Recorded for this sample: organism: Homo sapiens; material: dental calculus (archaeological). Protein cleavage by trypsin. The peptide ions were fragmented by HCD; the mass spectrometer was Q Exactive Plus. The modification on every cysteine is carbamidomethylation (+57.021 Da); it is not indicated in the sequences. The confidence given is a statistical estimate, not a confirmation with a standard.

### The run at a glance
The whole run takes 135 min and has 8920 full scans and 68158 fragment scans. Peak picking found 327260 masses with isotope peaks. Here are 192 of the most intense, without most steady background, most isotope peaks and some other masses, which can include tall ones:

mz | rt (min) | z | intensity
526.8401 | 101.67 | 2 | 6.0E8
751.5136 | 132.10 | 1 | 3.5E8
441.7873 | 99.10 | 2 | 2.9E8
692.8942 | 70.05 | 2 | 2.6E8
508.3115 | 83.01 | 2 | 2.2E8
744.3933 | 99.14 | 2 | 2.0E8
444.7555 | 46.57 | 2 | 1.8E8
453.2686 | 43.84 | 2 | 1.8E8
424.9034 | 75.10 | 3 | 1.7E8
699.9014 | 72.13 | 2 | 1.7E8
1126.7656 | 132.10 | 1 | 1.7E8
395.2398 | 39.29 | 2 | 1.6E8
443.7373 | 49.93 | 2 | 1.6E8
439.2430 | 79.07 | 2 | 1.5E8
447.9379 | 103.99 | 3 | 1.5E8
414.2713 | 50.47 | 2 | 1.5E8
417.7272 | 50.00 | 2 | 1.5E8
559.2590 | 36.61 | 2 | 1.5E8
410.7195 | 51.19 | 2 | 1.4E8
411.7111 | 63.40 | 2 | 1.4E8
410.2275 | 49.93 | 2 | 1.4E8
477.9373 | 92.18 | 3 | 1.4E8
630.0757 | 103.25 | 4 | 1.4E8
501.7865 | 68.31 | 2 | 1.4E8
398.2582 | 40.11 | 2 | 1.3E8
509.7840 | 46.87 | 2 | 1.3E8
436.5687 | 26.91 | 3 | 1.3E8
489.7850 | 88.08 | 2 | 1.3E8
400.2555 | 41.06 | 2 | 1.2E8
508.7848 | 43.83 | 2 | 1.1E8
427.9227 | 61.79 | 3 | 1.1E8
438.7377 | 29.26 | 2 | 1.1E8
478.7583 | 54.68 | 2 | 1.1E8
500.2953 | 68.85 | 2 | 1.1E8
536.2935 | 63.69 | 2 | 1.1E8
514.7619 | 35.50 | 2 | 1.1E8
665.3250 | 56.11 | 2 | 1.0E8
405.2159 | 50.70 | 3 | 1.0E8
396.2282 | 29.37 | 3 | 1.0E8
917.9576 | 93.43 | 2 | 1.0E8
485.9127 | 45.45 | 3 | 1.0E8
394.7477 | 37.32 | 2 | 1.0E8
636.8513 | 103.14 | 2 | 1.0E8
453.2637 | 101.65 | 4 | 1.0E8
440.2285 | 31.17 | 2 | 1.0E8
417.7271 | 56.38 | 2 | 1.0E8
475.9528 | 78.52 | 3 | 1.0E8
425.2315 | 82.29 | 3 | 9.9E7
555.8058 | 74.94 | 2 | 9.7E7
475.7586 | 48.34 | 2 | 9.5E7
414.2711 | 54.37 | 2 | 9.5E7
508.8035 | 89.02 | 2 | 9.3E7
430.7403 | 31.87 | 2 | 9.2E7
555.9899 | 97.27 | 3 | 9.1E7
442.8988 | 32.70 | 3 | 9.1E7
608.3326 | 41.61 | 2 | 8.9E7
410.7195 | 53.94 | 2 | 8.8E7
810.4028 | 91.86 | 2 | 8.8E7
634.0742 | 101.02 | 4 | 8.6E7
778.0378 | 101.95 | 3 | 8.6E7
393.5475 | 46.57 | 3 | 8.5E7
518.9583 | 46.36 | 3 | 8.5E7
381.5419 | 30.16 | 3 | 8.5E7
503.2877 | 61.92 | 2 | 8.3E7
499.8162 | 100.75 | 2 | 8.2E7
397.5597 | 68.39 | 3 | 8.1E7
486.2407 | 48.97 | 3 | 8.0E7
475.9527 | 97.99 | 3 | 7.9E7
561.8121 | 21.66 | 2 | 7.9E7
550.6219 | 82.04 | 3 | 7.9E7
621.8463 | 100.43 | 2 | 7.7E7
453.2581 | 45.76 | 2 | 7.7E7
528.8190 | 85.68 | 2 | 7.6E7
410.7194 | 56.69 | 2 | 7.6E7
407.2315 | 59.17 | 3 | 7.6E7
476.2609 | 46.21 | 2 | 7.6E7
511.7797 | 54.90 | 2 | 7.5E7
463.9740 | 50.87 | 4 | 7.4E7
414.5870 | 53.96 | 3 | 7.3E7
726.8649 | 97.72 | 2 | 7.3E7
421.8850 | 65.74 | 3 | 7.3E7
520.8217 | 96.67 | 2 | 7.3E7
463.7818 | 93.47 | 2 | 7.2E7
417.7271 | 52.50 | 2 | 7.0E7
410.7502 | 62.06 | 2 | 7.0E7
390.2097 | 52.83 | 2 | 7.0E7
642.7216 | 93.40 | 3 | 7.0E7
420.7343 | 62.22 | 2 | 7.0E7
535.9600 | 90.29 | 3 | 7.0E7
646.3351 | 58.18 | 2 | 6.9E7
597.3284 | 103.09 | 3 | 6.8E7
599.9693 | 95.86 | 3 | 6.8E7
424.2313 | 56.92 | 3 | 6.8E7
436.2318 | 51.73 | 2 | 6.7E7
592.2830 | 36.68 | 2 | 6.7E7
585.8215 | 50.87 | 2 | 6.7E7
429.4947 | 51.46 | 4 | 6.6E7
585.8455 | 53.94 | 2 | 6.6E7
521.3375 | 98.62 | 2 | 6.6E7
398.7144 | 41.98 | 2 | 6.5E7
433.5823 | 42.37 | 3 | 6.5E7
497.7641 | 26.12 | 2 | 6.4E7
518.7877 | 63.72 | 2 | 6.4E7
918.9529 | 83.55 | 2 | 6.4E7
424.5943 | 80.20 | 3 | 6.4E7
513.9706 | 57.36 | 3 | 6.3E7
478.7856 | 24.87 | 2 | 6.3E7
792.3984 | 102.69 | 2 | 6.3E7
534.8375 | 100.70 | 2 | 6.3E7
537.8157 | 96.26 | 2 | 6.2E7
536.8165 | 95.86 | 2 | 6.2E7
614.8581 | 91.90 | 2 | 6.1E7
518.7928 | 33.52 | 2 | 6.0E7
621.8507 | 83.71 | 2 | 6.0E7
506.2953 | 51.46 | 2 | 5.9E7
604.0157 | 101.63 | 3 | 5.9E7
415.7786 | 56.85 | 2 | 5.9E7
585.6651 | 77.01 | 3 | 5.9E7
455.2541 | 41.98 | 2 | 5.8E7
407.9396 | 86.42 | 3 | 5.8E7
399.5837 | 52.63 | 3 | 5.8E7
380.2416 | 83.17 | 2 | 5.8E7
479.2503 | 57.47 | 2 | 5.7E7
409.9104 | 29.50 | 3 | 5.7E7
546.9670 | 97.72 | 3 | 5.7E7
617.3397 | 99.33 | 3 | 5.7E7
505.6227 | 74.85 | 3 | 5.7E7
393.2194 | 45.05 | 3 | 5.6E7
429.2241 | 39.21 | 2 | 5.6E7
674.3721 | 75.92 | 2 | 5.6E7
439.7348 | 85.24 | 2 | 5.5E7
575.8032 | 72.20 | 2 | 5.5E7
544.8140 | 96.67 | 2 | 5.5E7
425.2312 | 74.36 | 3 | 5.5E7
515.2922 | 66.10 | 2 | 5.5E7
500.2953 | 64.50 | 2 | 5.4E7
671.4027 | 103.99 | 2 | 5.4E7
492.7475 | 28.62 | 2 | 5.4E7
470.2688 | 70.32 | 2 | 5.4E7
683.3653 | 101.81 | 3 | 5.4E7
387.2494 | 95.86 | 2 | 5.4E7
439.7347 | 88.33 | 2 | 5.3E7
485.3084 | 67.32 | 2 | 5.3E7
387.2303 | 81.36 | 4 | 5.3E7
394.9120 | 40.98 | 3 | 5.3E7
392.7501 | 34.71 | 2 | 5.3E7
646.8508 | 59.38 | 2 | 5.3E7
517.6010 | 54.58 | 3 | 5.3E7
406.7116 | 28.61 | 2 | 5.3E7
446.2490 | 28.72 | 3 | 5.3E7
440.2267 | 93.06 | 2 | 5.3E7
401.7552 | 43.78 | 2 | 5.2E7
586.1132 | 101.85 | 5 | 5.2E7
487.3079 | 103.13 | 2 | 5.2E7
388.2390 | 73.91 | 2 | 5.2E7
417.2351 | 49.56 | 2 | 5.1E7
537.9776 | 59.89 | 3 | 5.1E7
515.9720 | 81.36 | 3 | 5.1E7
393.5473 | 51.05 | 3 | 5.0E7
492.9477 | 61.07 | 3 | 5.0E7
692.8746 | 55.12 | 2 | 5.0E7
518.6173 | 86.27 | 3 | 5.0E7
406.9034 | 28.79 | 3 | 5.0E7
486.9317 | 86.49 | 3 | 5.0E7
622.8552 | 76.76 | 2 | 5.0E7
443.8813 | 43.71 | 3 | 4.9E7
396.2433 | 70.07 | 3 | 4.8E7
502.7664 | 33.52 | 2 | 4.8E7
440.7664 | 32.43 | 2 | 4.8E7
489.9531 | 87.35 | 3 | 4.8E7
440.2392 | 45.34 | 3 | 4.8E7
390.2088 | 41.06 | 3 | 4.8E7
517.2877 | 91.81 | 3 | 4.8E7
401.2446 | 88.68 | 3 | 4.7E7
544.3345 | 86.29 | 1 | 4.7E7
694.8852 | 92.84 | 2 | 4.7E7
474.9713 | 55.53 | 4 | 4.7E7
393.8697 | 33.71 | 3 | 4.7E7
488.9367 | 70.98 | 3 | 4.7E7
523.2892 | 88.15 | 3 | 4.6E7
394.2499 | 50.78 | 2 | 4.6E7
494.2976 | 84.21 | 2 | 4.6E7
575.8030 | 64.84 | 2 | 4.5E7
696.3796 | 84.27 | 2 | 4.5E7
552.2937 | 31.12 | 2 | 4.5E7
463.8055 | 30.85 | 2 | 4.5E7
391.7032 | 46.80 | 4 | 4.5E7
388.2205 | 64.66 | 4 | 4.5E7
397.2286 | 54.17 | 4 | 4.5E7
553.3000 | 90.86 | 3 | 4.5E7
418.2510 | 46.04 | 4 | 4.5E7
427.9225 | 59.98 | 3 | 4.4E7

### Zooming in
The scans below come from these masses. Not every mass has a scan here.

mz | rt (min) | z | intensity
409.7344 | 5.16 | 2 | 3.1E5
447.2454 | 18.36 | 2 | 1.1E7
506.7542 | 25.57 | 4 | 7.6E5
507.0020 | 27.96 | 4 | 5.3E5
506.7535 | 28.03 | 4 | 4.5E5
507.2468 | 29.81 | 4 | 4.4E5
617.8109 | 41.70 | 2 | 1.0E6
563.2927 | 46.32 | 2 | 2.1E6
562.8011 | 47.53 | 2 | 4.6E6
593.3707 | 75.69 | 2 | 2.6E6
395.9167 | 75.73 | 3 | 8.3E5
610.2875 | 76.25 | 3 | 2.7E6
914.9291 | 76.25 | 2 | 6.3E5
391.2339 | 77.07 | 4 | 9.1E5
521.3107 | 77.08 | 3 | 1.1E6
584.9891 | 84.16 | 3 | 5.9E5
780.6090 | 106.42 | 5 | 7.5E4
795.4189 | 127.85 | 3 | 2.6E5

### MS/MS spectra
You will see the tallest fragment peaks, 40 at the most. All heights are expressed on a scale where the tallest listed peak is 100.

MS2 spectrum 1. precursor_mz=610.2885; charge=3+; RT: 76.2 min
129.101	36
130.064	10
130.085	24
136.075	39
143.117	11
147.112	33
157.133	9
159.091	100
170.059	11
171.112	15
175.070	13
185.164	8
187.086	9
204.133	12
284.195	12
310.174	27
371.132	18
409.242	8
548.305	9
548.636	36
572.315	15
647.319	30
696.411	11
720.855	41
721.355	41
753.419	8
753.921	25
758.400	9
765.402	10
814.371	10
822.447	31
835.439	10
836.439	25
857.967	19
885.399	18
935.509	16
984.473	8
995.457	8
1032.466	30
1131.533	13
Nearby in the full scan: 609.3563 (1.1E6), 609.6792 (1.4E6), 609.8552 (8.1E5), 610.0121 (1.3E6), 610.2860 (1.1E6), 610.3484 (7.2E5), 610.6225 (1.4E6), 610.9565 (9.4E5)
Fragment assignments: y1 (147.11), y2 (310.17), y3 (409.24), y9 (995.46), y12(2+) (647.32), y13(2+) (720.86), y1-H2O (129.10), y1-NH3 (130.09), b3-H2O (371.13), a2 (175.07), imm(Y) (136.08), imm(W) (159.09), y13(2+) 13C (721.36)
Candidates, best first:
  DSWFAARPSGTEDVYK: 0.90

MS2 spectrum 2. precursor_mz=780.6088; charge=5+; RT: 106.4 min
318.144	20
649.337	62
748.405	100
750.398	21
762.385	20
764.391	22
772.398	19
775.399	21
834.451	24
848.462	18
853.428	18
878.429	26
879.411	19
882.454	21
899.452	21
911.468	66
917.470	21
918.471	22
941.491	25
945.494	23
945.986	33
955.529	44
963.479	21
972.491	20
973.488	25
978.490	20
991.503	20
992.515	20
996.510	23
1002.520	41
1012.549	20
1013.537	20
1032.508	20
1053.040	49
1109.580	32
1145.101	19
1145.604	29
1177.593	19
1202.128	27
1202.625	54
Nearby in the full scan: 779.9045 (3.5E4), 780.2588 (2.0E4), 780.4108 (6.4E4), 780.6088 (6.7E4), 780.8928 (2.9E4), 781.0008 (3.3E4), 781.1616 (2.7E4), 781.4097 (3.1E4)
Fragment assignments: y7 (848.46), y17(2+) (917.47), y19(2+) (1002.52), y20(2+) (1053.04), y21(2+) (1109.58), y22(2+) (1145.10), y23(2+) (1202.13), b7 (649.34), b8 (748.41), b9 (911.47), y22(2+) 13C (1145.60), y23(2+) 13C (1202.63)
Candidates, best first:
  VHAVGGQVYIDGANLNALTGIARPGEFGGDVSHLNLHK selected as M+2: 0.70
  VHAVGGQVYIDGANLN[+0.9840]ALTGIARPGEFGGDVSHLNLHK selected as M+1: 0.10
  VHAVGGQVYIDGAN[+0.9840]LNALTGIARPGEFGGDVSHLNLHK selected as M+1: 0.05
Deamidation and a 13C precursor both add about 1 Da.

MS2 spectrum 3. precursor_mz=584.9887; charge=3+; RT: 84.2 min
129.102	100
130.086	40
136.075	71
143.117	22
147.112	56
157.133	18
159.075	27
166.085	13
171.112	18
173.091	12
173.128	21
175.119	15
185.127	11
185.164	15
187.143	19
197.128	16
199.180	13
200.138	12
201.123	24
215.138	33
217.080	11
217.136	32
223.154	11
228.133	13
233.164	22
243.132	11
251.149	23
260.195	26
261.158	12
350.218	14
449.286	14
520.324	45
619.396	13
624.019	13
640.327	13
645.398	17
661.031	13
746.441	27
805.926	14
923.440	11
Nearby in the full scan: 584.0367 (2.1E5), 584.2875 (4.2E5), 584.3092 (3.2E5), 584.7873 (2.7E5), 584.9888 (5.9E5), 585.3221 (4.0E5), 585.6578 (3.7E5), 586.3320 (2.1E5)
Fragment assignments: y1 (147.11), y2 (260.20), y6 (645.40), y7 (746.44), b2 (251.15), b3 (350.22), b4 (449.29), b5 (520.32), b6 (619.40), y1-H2O (129.10), y1-NH3 (130.09), a2 (223.15)
Candidates, best first:
  HLVVAVDGSETSINALK: 0.99

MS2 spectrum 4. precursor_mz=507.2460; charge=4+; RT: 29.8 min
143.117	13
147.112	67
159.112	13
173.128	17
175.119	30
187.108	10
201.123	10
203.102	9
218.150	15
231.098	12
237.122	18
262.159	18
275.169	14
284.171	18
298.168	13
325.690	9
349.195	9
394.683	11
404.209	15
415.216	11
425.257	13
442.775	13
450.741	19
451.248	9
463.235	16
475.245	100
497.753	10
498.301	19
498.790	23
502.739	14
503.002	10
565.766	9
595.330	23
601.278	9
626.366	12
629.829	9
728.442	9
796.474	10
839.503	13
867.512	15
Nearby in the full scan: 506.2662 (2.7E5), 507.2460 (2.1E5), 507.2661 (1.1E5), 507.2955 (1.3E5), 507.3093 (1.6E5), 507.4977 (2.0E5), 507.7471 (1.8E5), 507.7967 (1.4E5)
Fragment assignments: y1 (147.11), y6(2+) (415.22), y9(2+) (565.77), y10(2+) (601.28), b2 (201.12), b5 (595.33), b5(2+) (298.17), b7-H2O(2+) (404.21), a2 (173.13), p-H2O(4+) (502.74)
Candidates, best first:
  TVRTHTEADGQ[+0.9840]FRN[+0.9840]YTK: 0.70

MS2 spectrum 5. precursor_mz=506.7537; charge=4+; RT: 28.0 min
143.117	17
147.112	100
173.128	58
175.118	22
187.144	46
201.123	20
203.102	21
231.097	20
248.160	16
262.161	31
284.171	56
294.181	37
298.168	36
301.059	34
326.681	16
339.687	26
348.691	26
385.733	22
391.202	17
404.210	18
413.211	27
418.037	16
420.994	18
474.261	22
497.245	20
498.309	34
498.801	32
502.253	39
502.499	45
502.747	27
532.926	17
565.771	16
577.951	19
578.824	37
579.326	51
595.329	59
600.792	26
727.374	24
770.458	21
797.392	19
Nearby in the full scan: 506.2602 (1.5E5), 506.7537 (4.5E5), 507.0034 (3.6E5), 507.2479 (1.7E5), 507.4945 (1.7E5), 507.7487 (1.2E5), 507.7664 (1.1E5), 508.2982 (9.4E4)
Fragment assignments: y1 (147.11), y2 (248.16), b2 (201.12), b5 (595.33), b5(2+) (298.17), b6(2+) (348.69), b7(2+) (413.21), b6-H2O(2+) (339.69), b7-H2O(2+) (404.21), b9-H2O(2+) (497.25), a2 (173.13), p-H2O(4+) (502.25), p-NH3(4+) (502.50), internal TE-CO (203.10), internal TE (231.10), p-NH3(4+) 13C (502.75)
Candidates, best first:
  TVRTHTEADGQFRNYTK: 0.90

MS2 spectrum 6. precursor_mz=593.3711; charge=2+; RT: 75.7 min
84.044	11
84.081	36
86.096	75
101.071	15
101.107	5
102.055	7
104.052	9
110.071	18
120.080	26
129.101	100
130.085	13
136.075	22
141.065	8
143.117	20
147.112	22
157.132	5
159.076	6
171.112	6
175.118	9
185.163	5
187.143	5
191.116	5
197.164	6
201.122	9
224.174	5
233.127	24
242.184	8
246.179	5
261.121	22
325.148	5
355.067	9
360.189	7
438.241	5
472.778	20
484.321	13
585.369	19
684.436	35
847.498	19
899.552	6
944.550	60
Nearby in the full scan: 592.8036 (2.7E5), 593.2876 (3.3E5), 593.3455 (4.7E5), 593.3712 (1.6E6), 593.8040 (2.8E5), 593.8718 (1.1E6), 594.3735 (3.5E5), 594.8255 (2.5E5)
Fragment assignments: y1 (175.12), y4 (484.32), y5 (585.37), y6 (684.44), y7 (847.50), y8 (944.55), y8(2+) (472.78), b2 (242.18), b2-H2O (224.17), a1 (101.11), internal VT (201.12), internal PY-CO (233.13), internal PY (261.12), internal PYV (360.19), imm(K-NH3) (84.08), imm(L/I) (86.10), imm(Y) (136.08)
Candidates, best first:
  KLPYVTPLVR: 0.98

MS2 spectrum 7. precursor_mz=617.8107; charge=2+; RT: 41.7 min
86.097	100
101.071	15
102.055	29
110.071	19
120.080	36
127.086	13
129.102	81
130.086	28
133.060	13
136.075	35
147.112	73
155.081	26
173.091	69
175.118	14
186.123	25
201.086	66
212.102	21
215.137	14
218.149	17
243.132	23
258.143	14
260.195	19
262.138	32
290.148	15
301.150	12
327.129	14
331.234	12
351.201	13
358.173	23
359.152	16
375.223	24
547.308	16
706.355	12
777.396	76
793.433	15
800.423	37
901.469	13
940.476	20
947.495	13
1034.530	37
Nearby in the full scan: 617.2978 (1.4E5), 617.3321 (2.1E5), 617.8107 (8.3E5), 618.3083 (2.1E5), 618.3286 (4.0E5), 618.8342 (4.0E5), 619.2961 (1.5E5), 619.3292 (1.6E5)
Fragment assignments: y1 (147.11), y2 (218.15), y3 (331.23), y5 (547.31), y7 (777.40), y9 (947.50), y10 (1034.53), b2 (201.09), y1-H2O (129.10), y1-NH3 (130.09), b4-H2O (327.13), a2 (173.09), internal IT (215.14), internal SGI (258.14), imm(L/I) (86.10), imm(E) (102.06)
Candidates, best first:
  AESGITETDIAK: 0.99

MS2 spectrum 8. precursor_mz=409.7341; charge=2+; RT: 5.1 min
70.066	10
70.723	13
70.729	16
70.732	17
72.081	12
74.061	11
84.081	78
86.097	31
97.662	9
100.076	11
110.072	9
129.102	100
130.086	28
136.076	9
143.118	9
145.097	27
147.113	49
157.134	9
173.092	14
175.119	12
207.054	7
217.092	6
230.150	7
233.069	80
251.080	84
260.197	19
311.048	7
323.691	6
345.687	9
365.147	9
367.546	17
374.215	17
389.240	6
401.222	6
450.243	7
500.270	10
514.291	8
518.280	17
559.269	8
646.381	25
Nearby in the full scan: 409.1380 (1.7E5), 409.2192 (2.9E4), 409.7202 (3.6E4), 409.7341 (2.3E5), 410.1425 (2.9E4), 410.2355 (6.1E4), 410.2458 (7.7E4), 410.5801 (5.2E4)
Fragment assignments: y1 (147.11), y2 (260.20), y3 (389.24), y4 (518.28), y5 (646.38), y5(2+) (323.69), y6(2+) (374.22), b2 (173.09), b5 (559.27), y1-H2O (129.10), y1-NH3 (130.09), y4-H2O (500.27), a2 (145.10), p-NH3(2+) (401.22), imm(T) (74.06), imm(K-NH3) (84.08), imm(L/I) (86.10)
Candidates, best first:
  ATKEQ[+0.9840]LK: 0.99

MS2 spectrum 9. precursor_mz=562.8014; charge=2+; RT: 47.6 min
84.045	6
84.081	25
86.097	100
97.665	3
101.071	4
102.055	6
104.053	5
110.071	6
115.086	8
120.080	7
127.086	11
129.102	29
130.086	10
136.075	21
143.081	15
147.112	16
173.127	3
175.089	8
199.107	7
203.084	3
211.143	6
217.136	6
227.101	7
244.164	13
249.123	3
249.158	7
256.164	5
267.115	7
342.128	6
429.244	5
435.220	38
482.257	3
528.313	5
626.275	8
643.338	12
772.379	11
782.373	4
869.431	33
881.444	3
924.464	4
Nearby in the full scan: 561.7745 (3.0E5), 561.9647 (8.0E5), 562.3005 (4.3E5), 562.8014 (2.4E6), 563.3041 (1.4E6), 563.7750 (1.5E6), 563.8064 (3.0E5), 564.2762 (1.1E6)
Fragment assignments: y1 (147.11), y2 (244.16), y4 (429.24), y5 (528.31), y6 (643.34), y7 (772.38), y8 (869.43), y8(2+) (435.22), b2 (143.08), b3 (256.16), b5 (482.26), y1-H2O (129.10), y1-NH3 (130.09), a2 (115.09), internal PE-CO (199.11), internal LP (211.14), internal PE (227.10), internal PED (342.13), internal PEDVNA (626.28), imm(E-H2O) (84.05), imm(K-NH3) (84.08), imm(L/I) (86.10), imm(E) (102.06)
Candidates, best first:
  AALPEDVNAPK: 0.99

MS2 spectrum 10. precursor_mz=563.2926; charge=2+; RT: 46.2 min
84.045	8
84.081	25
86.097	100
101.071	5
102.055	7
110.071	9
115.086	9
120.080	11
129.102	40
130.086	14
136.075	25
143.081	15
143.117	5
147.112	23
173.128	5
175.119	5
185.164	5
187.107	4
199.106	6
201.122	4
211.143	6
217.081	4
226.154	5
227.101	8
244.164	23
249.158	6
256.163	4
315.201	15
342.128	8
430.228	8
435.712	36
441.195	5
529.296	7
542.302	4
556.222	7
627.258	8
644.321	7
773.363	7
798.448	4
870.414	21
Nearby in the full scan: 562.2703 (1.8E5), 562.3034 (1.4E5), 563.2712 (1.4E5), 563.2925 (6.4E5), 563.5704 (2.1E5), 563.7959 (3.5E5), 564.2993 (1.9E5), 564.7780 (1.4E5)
Against scan 9, this peptide measures about 0.98 Da heavier. Shared peaks include that scan's b2, b3, y1 and y2. Moved by the same mass: that scan's y4 to 430.23, y5 to 529.30, y6 to 644.32, y7 to 773.36, y8 to 870.41.
Fragment assignments: y1 (147.11), y2 (244.16), y3 (315.20), y4 (430.23), y5 (529.30), y6 (644.32), y7 (773.36), y8 (870.41), y8(2+) (435.71), b2 (143.08), b3 (256.16), y1-H2O (129.10), y1-NH3 (130.09), y2-H2O (226.15), a2 (115.09), internal PE-CO (199.11), internal LP (211.14), internal PE (227.10), internal PED (342.13), internal PEDV (441.20), internal PEDVN[+0.9840] (556.22), internal PEDVN[+0.9840]A (627.26), imm(E-H2O) (84.05), imm(K-NH3) (84.08), imm(L/I) (86.10), imm(E) (102.06)
Candidates, best first:
  AALPEDVN[+0.9840]APK: 0.99

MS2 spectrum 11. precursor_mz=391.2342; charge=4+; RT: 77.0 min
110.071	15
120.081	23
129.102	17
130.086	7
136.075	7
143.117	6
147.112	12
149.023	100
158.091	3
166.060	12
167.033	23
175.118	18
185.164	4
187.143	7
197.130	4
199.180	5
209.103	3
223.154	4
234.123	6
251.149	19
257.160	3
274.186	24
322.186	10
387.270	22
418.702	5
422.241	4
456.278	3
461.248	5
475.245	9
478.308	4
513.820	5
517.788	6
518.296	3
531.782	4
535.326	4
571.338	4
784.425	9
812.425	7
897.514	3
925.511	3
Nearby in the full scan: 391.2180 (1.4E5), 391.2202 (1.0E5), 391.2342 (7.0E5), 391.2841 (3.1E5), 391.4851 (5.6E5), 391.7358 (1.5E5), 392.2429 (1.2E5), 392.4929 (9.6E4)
Fragment assignments: y1 (175.12), y2 (274.19), y3 (387.27), y8(2+) (478.31), y9(2+) (513.82), y10(2+) (571.34), b2 (251.15), b3 (322.19), b9(2+) (475.25), b10(2+) (531.78), y1-NH3 (158.09), y2-NH3 (257.16), a2 (223.15), imm(H) (110.07)
Candidates, best first:
  IHAVDAERGLLLVR: 0.99

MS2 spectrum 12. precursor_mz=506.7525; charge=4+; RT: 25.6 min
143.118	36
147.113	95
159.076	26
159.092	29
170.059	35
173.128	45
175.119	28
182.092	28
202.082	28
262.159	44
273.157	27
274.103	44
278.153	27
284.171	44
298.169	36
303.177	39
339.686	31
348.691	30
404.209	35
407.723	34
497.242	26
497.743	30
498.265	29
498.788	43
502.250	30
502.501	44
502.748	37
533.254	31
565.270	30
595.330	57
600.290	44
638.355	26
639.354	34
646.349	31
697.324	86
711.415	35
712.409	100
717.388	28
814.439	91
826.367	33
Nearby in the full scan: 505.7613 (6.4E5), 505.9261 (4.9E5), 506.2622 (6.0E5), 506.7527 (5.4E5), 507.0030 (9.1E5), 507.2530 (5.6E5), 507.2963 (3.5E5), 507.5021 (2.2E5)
The same precursor as scan 5, but 2 min earlier. Shared peaks include that scan's b5, b5(2+), b6(2+) and y1.
Fragment assignments: y1 (147.11), y10(2+) (600.29), b5 (595.33), b5(2+) (298.17), b6(2+) (348.69), b6-H2O(2+) (339.69), b7-H2O(2+) (404.21), b9-H2O(2+) (497.24), a2 (173.13), p-H2O(4+) (502.25), p-NH3(4+) (502.50), b9-H2O(2+) 13C (497.74), p-NH3(4+) 13C (502.75)
Candidates, best first:
  TVRTHTEADGQFRNYTK: 0.90

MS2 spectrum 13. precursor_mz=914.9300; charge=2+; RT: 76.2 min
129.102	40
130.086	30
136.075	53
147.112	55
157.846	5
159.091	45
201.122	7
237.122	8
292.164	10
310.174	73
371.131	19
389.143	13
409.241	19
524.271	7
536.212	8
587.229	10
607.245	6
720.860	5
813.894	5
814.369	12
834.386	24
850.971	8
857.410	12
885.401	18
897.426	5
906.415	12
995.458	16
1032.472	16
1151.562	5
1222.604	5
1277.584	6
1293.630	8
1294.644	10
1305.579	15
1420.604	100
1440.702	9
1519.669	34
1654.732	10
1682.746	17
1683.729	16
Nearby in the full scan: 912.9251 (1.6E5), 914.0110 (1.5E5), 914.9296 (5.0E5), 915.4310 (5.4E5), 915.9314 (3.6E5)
The same neutral mass as scan 1, in a different charge state and at about the same time. The peaks in common include scan 1's y1, y2, y3, y9 and y13(2+).
Fragment assignments: y1 (147.11), y2 (310.17), y3 (409.24), y4 (524.27), y9 (995.46), y10 (1151.56), y11 (1222.60), y12 (1293.63), y13 (1440.70), y13(2+) (720.86), y14(2+) (813.89), y15(2+) (857.41), b3 (389.14), b4 (536.21), b5 (607.25), b7 (834.39), b12 (1305.58), b13 (1420.60), b14 (1519.67), b15 (1682.75), y1-H2O (129.10), y1-NH3 (130.09), y2-H2O (292.16), b3-H2O (371.13), a12 (1277.58), a15 (1654.73), p-NH3(2+) (906.42), internal PSGTED (587.23), imm(Y) (136.08), imm(W) (159.09), y12 13C (1294.64)
Candidates, best first:
  DSWFAARPSGTEDVYK: 0.99

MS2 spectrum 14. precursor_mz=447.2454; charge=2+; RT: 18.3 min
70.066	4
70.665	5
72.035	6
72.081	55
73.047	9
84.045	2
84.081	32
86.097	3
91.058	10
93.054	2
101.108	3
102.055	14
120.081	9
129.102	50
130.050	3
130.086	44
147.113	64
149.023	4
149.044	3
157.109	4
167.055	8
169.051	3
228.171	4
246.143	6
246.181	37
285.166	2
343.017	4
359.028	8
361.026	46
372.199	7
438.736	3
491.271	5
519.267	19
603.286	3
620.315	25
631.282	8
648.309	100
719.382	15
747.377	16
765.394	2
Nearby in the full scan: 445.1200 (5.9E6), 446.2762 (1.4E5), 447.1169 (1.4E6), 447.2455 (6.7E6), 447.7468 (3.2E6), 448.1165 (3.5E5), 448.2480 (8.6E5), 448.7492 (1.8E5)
Fragment assignments: y1 (147.11), y2 (246.18), b2 (285.17), b3 (372.20), b4 (519.27), b5 (648.31), b6 (747.38), y1-H2O (129.10), y1-NH3 (130.09), y2-H2O (228.17), b5-NH3 (631.28), a4 (491.27), a5 (620.32), a6 (719.38), p-NH3(2+) (438.74), imm(V) (72.08), imm(E-H2O) (84.05), imm(K-NH3) (84.08), imm(K) (101.11), imm(E) (102.06), imm(F) (120.08)
Candidates, best first:
  RQSFEVK: 0.99

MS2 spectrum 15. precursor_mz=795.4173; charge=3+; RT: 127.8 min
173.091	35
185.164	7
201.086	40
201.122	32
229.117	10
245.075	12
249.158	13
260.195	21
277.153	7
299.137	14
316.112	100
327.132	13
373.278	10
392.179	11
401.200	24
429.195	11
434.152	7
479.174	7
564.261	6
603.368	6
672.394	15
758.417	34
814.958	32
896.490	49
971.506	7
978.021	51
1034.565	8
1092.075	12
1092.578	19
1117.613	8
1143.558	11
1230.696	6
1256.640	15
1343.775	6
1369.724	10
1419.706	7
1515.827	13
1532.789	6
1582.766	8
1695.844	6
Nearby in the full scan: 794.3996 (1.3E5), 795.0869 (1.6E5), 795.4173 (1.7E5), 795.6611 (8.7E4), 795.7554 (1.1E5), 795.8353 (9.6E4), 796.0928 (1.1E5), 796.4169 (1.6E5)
Fragment assignments: y2 (260.20), y3 (373.28), y5 (603.37), y9 (1117.61), y10 (1230.70), y11 (1343.78), y11(2+) (672.39), y13 (1515.83), y13(2+) (758.42), y14(2+) (814.96), y15(2+) (896.49), y16(2+) (978.02), y17(2+) (1034.57), y18(2+) (1092.08), b2 (201.09), b3 (316.11), b4 (429.20), a2 (173.09), a4 (401.20), internal DI-CO (201.12), internal DI (229.12), internal ED (245.08), internal IY-CO (249.16), internal IY (277.15), internal YY-CO (299.14), internal YY (327.13), internal DIY (392.18), y18(2+) 13C (1092.58)
Candidates, best first:
  AEDIYYIGDLIQRTETELLK selected as M+1: 0.99

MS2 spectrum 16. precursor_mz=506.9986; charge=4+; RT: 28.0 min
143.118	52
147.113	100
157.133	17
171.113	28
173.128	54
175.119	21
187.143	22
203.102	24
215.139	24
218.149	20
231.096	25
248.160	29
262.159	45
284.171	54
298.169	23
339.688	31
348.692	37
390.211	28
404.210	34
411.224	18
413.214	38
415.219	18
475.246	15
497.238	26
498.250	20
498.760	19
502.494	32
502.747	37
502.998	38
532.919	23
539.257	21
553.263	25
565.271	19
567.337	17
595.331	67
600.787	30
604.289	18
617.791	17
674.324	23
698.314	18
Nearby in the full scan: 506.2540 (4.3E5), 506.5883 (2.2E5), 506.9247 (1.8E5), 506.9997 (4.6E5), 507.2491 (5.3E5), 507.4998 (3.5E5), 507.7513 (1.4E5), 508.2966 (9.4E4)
Relative to scan 5, this peptide measures about 0.98 Da heavier. Recurring here: that scan's b5, b5(2+), b6(2+), b7(2+), y1 and y2.
Fragment assignments: y1 (147.11), y2 (248.16), y3 (411.22), y6(2+) (415.22), y9(2+) (565.27), y10(2+) (600.79), b5 (595.33), b5(2+) (298.17), b6(2+) (348.69), b7(2+) (413.21), b6-H2O(2+) (339.69), b7-H2O(2+) (404.21), b9-H2O(2+) (497.24), a2 (173.13), a5 (567.34), p-H2O(4+) (502.49), p-NH3(4+) (502.75), internal TE-CO (203.10), internal TE (231.10), p-NH3(4+) 13C (503.00)
Candidates, best first:
  TVRTHTEADGQFRN[+0.9840]YTK: 0.80
  TVRTHTEADGQ[+0.9840]FRNYTK: 0.15
The doubt is over which residue is modified.

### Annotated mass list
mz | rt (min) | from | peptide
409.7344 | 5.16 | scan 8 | ATKEQ[+0.9840]LK
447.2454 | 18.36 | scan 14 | RQSFEVK
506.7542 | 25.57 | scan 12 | TVRTHTEADGQFRNYTK
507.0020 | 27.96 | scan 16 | TVRTHTEADGQFRN[+0.9840]YTK (site uncertain)
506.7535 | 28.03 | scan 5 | TVRTHTEADGQFRNYTK
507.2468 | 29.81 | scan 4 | TVRTHTEADGQ[+0.9840]FRN[+0.9840]YTK (uncertain)
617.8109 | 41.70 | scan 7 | AESGITETDIAK
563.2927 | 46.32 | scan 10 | AALPEDVN[+0.9840]APK
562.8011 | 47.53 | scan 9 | AALPEDVNAPK
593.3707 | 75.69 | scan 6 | KLPYVTPLVR
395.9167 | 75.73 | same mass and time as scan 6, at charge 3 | KLPYVTPLVR
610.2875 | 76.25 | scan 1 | DSWFAARPSGTEDVYK
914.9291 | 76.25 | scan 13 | DSWFAARPSGTEDVYK
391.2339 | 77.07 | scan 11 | IHAVDAERGLLLVR
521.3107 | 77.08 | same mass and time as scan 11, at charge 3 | IHAVDAERGLLLVR
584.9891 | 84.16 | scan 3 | HLVVAVDGSETSINALK
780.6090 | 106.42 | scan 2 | VHAVGGQVYIDGANLNALTGIARPGEFGGDVSHLNLHK selected as M+2 (uncertain)
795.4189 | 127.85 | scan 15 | AEDIYYIGDLIQRTETELLK selected as M+1